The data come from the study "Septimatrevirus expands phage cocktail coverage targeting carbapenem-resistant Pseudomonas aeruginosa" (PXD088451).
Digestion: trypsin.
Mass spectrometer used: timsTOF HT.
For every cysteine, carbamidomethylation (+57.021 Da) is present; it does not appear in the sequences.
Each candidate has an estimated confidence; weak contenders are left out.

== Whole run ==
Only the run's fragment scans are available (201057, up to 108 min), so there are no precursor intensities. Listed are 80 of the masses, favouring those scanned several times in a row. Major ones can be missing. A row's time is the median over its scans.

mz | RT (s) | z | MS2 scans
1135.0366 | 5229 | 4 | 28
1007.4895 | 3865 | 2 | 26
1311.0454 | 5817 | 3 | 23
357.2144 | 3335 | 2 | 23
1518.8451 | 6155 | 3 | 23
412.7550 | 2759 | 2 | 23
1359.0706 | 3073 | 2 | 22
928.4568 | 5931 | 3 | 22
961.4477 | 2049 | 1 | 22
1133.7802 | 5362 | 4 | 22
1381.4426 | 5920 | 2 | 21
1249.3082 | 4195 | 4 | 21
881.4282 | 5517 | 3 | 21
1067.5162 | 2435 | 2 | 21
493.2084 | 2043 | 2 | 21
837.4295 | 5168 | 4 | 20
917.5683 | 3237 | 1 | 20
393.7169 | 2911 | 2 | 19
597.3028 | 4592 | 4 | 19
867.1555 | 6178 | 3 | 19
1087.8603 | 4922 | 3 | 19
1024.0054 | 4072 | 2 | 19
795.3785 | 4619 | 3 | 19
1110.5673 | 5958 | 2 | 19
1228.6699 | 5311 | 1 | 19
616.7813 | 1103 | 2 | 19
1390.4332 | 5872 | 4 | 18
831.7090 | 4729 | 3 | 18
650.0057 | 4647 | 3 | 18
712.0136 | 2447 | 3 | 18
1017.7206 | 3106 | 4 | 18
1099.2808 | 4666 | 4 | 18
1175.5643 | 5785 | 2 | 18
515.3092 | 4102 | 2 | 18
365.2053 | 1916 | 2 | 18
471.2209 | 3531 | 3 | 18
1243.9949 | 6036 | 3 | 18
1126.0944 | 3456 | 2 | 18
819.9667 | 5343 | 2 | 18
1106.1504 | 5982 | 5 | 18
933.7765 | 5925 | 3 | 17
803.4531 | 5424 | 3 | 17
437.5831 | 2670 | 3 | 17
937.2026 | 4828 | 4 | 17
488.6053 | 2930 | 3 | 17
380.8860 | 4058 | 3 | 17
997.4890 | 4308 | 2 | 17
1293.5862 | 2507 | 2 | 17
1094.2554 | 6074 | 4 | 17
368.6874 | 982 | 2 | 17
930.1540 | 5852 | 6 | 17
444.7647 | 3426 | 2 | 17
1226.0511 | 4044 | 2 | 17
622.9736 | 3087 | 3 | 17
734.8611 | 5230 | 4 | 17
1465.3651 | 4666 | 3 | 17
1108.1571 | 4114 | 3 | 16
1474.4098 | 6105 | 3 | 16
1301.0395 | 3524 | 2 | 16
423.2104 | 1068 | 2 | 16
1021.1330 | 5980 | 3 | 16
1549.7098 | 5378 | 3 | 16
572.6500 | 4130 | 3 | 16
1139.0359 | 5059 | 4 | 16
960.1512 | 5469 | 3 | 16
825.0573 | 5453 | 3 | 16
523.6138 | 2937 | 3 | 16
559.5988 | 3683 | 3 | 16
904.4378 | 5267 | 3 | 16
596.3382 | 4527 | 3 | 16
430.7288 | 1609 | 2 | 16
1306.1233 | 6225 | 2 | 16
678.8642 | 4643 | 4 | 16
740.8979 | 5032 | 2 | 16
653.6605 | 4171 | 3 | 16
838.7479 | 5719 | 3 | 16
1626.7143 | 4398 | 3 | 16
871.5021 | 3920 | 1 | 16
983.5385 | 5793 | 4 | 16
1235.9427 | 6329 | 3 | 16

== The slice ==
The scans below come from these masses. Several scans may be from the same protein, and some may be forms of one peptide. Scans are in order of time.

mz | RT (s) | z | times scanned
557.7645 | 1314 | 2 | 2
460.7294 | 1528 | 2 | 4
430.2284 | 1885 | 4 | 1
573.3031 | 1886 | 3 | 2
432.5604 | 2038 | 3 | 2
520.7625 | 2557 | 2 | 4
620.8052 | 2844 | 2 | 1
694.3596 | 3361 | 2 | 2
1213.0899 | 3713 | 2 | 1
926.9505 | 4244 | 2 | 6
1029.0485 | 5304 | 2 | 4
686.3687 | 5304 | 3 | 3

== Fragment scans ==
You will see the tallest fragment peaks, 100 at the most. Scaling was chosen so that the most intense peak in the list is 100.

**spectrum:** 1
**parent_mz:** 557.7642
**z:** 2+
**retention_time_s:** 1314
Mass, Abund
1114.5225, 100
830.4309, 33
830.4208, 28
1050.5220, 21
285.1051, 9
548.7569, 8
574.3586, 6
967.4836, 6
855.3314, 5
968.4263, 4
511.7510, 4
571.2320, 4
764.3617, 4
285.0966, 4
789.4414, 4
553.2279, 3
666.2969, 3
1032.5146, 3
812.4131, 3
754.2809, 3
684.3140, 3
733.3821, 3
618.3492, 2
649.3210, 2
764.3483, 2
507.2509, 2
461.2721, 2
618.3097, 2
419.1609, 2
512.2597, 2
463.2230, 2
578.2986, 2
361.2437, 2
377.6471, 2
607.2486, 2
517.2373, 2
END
Matches:
1. M(+15.99)HPDQETLK (99%)
Matched peaks: 285.1051 b2+, 361.2437 y3+, 377.6471 b6++, 419.1609 b7-H2O++, 548.7569 parent-H2O++, 618.3492 y5+, 733.3821 y6+, 754.2809 b6+, 812.4131 y7-H2O+, 830.4208 y7+, 855.3314 b7+, 967.4836 y8+, 968.4263 b8+, 1114.5225 parent+

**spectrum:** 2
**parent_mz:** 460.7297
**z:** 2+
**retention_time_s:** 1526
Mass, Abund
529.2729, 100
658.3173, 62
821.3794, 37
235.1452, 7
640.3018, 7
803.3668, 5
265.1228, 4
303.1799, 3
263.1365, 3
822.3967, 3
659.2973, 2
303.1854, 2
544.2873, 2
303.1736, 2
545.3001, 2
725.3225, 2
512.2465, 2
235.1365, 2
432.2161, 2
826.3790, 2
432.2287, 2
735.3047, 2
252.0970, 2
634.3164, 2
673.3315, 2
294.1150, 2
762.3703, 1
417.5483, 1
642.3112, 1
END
Matches:
1. VYEPEQR (99%)
Matched peaks: 235.1452 a2+, 263.1365 b2+, 303.1799 y2+, 432.2161 y3+, 512.2465 y4-NH3+, 529.2729 y4+, 640.3018 y5-H2O+, 658.3173 y5+, 803.3668 y6-H2O+, 821.3794 y6+

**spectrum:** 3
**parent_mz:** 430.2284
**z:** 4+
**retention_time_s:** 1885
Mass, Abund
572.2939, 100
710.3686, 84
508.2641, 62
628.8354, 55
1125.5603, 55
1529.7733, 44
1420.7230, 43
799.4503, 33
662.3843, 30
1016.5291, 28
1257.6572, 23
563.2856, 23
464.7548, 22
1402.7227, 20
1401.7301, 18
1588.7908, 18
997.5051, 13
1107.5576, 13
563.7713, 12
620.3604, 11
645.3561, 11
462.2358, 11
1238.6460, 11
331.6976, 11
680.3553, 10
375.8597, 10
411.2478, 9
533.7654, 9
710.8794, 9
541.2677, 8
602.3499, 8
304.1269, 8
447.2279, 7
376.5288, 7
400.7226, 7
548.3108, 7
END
Matches:
1. LGQYLQSEHPHRPR (99%)
Matched peaks: 331.6976 y5++, 411.2478 y3-NH3+, 462.2358 b4+, 508.2641 y8++, 548.3108 y4-NH3+, 563.2856 y9-H2O++, 572.2939 y9++, 628.8354 y10++, 645.3561 y5-NH3+, 662.3843 y5+, 710.3686 y11++, 799.4503 y6+, 997.5051 y8-H2O+, 1125.5603 y9-H2O+, 1238.6460 y10-H2O+, 1401.7301 y11-H2O+, 1402.7227 y11-H2O+ isotope, 1529.7733 y12-H2O+

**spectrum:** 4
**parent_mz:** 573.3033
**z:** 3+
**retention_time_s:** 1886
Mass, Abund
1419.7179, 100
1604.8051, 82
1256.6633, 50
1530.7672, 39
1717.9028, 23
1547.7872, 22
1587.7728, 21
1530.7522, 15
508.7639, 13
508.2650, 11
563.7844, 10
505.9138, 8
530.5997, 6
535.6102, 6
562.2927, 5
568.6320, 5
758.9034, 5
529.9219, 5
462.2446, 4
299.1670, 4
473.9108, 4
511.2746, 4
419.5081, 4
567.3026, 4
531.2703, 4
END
Matches:
1. LGQYLQSEHPHRPR (90%)
Matched peaks: 299.1670 b3+, 473.9108 y11+++, 508.2650 y8++, 508.7639 y8++ isotope, 535.6102 y13+++, 563.7844 y9-NH3++, 567.3026 parent-H2O+++, 1256.6633 y10+, 1419.7179 y11+, 1530.7522 y12-NH3+, 1547.7872 y12+, 1587.7728 y13-NH3+, 1604.8051 y13+

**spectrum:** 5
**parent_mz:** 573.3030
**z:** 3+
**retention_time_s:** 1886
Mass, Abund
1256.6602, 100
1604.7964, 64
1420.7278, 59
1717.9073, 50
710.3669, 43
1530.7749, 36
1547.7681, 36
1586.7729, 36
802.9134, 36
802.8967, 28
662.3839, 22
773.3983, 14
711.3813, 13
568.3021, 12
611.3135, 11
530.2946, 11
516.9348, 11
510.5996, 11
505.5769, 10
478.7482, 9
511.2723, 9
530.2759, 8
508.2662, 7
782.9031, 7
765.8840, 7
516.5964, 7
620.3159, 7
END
The same precursor as scan 4 and at about the same time. Shared peaks include that scan's y8++, y10+, y12+ and y13+.
Matches:
1. LGQYLQSEHPHRPR (90%)
Matched peaks: 508.2662 y8++, 516.5964 y12+++, 516.9348 y12+++ isotope, 620.3159 y10-NH3++, 662.3839 y5+, 710.3669 y11++, 765.8840 y12-NH3++, 802.9134 y13++, 1256.6602 y10+, 1530.7749 y12-NH3+, 1547.7681 y12+, 1586.7729 y13-H2O+, 1604.7964 y13+

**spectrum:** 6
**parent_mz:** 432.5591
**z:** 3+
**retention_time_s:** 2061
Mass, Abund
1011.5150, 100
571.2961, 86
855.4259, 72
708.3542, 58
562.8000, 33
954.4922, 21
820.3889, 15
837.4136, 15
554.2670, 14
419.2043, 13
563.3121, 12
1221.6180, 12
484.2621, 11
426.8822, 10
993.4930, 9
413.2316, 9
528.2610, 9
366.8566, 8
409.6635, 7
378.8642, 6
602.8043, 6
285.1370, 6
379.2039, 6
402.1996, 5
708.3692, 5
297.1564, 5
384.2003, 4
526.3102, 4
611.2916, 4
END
Matches:
1. GNLGVFHSTAHR (99%)
Matched peaks: 285.1370 internal-FH, 426.8822 parent-NH3+++, 484.2621 y4+, 554.2670 y5-NH3+, 562.8000 y10++, 571.2961 y5+, 708.3542 y6+, 837.4136 y7-H2O+, 855.4259 y7+, 954.4922 y8+, 1011.5150 y9+, 1221.6180 y11-NH3+

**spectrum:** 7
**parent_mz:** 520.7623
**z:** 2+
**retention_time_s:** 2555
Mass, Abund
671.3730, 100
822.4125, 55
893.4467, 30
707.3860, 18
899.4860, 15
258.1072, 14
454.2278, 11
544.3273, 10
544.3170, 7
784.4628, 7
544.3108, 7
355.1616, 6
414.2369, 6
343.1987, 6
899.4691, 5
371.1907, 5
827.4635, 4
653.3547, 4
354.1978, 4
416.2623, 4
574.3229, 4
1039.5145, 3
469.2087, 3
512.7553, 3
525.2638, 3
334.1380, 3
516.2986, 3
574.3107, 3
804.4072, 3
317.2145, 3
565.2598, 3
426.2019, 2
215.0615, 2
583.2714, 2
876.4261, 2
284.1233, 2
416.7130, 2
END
Matches:
1. FADYQQIR (99%)
Matched peaks: 334.1380 b3+, 354.1978 y5++, 416.2623 y3+, 544.3170 y4+, 707.3860 y5+, 804.4072 y6-H2O+, 822.4125 y6+, 876.4261 y7-NH3+, 893.4467 y7+

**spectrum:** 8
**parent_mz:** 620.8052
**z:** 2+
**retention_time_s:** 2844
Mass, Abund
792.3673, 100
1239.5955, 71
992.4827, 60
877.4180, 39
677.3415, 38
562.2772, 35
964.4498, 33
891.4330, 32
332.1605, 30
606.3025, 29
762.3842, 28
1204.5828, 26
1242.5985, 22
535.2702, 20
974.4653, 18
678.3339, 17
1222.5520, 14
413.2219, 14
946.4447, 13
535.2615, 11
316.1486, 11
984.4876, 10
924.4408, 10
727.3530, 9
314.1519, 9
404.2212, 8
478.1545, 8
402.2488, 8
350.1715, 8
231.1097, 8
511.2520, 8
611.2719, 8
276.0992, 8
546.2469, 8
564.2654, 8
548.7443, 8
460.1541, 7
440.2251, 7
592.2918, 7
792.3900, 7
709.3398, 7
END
Matches:
1. FTTVDAAMTQR (99%)
Matched peaks: 231.1097 b2-H2O+, 316.1486 internal-TVD, 332.1605 b3-H2O+, 350.1715 b3+, 404.2212 y3+, 535.2615 y4+, 564.2654 b5+, 606.3025 y5+, 677.3415 y6+, 792.3673 y7+, 891.4330 y8+, 974.4653 y9-H2O+, 992.4827 y9+
Probable co-eluting peptide: SGMSDSICLNR/2 at m/z 620.28, with 276.0992 b3+, 402.2488 y3+, 562.2772 y4+, 877.4180 y7+, 964.4498 y8+

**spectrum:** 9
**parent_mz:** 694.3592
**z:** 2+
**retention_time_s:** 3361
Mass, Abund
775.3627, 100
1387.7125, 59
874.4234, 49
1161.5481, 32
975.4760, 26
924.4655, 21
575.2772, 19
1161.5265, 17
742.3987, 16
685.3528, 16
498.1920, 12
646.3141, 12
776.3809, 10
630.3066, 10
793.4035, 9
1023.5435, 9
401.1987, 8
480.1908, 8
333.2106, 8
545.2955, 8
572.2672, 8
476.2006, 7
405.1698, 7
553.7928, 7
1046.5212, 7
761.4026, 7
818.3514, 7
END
Matches:
1. LLDATVEAVDGER (99%)
Matched peaks: 476.2006 y4+, 572.2672 y11-H2O++, 575.2772 y5+, 646.3141 y6+, 685.3528 parent-H2O++, 742.3987 b7+, 775.3627 y7+, 874.4234 y8+, 975.4760 y9+, 1046.5212 y10+, 1161.5481 y11+, 1387.7125 parent+

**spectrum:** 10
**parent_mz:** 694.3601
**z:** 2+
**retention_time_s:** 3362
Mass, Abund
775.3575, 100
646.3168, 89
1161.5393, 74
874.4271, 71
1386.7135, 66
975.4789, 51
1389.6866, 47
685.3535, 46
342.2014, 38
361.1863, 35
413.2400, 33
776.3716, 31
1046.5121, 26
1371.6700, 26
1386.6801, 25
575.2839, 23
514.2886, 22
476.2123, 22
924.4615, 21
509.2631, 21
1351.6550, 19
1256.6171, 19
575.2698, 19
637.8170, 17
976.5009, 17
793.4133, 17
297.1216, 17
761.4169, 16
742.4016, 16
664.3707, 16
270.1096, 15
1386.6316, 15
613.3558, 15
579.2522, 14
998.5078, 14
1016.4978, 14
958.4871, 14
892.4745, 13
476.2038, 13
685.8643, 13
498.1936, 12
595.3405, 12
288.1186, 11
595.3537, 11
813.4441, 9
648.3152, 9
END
The same precursor as scan 9 and at about the same time. The peaks in common include that scan's y4+, y5+, y6+, y7+, y8+, y9+, y10+ and y11+.
Matches:
1. LLDATVEAVDGER (99%)
Matched peaks: 270.1096 internal-DAT-H2O, 288.1186 internal-DAT, 342.2014 b3+, 361.1863 y3+, 413.2400 b4+, 476.2123 y4+, 514.2886 b5+, 575.2839 y5+, 595.3405 b6-H2O+, 613.3558 b6+, 637.8170 y12++, 646.3168 y6+, 685.3535 parent-H2O++, 742.4016 b7+, 775.3575 y7+, 813.4441 b8+, 874.4271 y8+, 975.4789 y9+, 1046.5121 y10+, 1161.5393 y11+, 1256.6171 y12-H2O+

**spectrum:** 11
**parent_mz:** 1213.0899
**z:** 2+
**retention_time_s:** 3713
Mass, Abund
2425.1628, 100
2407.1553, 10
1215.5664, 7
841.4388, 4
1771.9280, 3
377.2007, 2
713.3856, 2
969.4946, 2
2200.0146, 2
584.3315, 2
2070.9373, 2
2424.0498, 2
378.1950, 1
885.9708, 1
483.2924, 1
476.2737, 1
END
Matches:
1. ILQAGTEQGAFGDNNASQFVTEK (90%)
Matched peaks: 377.2007 y3+, 476.2737 y4+, 483.2924 b5+, 584.3315 b6+, 713.3856 b7+, 841.4388 b8+, 969.4946 b10+, 2070.9373 y20+, 2425.1628 parent+

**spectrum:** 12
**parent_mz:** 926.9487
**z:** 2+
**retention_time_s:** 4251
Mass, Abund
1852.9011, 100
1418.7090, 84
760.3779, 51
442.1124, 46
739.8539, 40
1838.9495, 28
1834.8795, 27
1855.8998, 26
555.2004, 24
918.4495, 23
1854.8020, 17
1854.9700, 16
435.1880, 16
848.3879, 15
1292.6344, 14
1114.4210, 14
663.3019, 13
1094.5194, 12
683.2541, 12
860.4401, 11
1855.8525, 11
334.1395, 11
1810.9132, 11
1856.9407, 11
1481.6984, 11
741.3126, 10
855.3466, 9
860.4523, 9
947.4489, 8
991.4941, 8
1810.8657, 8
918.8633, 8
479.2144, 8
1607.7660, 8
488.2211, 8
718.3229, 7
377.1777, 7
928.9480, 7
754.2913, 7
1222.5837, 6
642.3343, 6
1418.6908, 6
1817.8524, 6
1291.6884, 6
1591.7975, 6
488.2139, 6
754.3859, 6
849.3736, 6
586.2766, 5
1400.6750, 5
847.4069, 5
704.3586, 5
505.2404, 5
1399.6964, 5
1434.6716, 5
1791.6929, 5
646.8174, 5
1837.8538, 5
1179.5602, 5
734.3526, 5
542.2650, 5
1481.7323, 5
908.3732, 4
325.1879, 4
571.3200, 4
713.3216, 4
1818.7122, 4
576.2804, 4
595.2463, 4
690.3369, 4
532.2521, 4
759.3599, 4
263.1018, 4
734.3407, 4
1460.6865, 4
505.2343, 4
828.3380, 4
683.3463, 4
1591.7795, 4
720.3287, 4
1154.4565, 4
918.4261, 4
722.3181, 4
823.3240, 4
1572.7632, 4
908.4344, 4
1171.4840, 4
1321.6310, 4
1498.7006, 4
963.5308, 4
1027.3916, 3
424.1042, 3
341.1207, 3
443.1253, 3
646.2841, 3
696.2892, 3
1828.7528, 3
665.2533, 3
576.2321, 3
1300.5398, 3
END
Matches:
1. DFATPVQFVNASAQSDR (99%)
Matched peaks: 263.1018 b2+, 325.1879 internal-PVQ, 334.1395 b3+, 377.1777 y3+, 435.1880 b4+, 488.2139 y4-NH3+, 505.2343 y4+, 571.3200 internal-PVQFV, 576.2804 y5+, 646.2841 y6-NH3+, 663.3019 y6+, 734.3407 y7+, 759.3599 b7+, 760.3779 y14++, 848.3879 y8+, 860.4401 y16-H2O++, 918.4261 parent-NH3++, 947.4489 y9+, 1094.5194 y10+, 1222.5837 y11+, 1321.6310 y12+, 1400.6750 y13-H2O+, 1418.7090 y13+, 1572.7632 y15-H2O+

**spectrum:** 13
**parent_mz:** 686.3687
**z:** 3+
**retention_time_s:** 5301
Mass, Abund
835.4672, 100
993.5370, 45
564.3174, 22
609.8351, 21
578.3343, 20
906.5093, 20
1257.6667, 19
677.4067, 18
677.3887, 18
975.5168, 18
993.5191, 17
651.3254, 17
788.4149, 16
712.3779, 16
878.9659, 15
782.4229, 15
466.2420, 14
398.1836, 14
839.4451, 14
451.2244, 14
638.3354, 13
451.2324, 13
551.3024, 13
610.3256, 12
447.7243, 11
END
Matches:
1. GPQTVLWGPGASAGTILFER (90%)
Matched peaks: 398.1836 internal-WGPG, 451.2324 y3+, 564.3174 y4+, 578.3343 b6-H2O+, 609.8351 y12++, 638.3354 y13++, 677.4067 y5+, 782.4229 b7+, 835.4672 y7+, 839.4451 b8+, 906.5093 y8+, 975.5168 b10-H2O+, 993.5191 b10+, 993.5370 y9+, 1257.6667 y13-H2O+

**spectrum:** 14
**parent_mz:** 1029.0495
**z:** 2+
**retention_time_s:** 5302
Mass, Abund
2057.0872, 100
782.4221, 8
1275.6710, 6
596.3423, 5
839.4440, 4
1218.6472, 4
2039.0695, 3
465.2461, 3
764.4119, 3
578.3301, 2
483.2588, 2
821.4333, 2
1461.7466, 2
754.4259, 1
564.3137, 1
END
The same neutral mass as scan 13, at another charge and at about the same time. Shared peaks include that scan's b7+, b8+ and y4+.
Matches:
1. GPQTVLWGPGASAGTILFER (90%)
Matched peaks: 465.2461 b5-H2O+, 483.2588 b5+, 564.3137 y4+, 578.3301 b6-H2O+, 596.3423 b6+, 754.4259 a7+, 764.4119 b7-H2O+, 782.4221 b7+, 821.4333 b8-H2O+, 839.4440 b8+, 1218.6472 y12+, 1275.6710 y13+, 1461.7466 y14+, 2057.0872 parent+

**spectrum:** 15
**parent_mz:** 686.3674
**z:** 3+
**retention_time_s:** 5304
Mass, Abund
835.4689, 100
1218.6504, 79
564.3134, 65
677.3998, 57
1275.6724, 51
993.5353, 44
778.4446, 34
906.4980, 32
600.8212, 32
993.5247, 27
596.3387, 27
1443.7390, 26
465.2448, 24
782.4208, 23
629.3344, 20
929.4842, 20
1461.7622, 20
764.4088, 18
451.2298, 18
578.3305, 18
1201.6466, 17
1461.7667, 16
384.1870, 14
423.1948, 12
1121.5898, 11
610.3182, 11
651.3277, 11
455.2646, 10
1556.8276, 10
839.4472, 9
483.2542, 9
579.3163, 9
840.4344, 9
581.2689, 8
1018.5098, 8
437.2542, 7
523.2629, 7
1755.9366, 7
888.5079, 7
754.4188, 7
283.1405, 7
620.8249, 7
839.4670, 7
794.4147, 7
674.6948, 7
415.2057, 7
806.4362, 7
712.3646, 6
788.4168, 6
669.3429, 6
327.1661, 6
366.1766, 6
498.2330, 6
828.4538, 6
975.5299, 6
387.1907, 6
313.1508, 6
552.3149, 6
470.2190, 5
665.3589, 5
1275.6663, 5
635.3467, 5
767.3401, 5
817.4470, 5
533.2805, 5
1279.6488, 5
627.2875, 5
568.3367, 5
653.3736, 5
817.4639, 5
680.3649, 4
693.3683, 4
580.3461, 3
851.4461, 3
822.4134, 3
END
The same precursor as scan 13 and at about the same time. The peaks in common include scan 13's b8+, b10+, y3+, y4+, y5+, y7+, y8+ and y9+.
Matches:
1. GPQTVLWGPGASAGTILFER (99%)
Matched peaks: 283.1405 b3+, 313.1508 internal-PGAS, 327.1661 internal-PQT, 366.1766 b4-H2O+, 384.1870 b4+, 451.2298 y3+, 455.2646 a5+, 465.2448 b5-H2O+, 483.2542 b5+, 564.3134 y4+, 578.3305 b6-H2O+, 579.3163 b6-NH3+, 596.3387 b6+, 600.8212 y12-H2O++, 629.3344 y13-H2O++, 677.3998 y5+, 680.3649 parent-H2O+++, 764.4088 b7-H2O+, 778.4446 y6+, 782.4208 b7+, 817.4639 y7-H2O+, 822.4134 b8-NH3+, 828.4538 y16-H2O++, 835.4689 y7+, 839.4472 b8+, 906.4980 y8+, 975.5299 y9-H2O+, 993.5247 b10+, 993.5353 y9+, 1121.5898 y11+, 1218.6504 y12+, 1275.6663 y13+, 1279.6488 b14+, 1443.7390 y14-H2O+, 1461.7622 y14+, 1556.8276 y15-H2O+

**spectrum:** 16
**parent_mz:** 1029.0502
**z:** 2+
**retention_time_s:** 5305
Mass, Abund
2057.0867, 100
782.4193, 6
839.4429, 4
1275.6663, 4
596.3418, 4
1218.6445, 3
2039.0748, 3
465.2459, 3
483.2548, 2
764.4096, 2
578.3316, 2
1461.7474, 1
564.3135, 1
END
The same precursor as scan 14 and at about the same time. The peaks in common include that scan's b5+, b6+, b7+, b8+, y4+, y12+, y13+ and y14+.
Matches:
1. GPQTVLWGPGASAGTILFER (90%)
Matched peaks: 465.2459 b5-H2O+, 483.2548 b5+, 564.3135 y4+, 578.3316 b6-H2O+, 596.3418 b6+, 764.4096 b7-H2O+, 782.4193 b7+, 839.4429 b8+, 1218.6445 y12+, 1275.6663 y13+, 1461.7474 y14+, 2057.0867 parent+

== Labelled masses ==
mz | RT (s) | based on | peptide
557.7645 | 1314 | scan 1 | M(+15.99)HPDQETLK
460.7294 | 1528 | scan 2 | VYEPEQR
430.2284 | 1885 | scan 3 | LGQYLQSEHPHRPR
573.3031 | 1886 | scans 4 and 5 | LGQYLQSEHPHRPR
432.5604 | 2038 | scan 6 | GNLGVFHSTAHR
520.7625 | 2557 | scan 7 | FADYQQIR
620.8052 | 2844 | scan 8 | FTTVDAAMTQR
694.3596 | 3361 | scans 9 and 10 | LLDATVEAVDGER
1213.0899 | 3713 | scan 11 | ILQAGTEQGAFGDNNASQFVTEK
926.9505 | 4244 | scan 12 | DFATPVQFVNASAQSDR
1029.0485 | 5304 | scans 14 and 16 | GPQTVLWGPGASAGTILFER
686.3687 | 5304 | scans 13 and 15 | GPQTVLWGPGASAGTILFER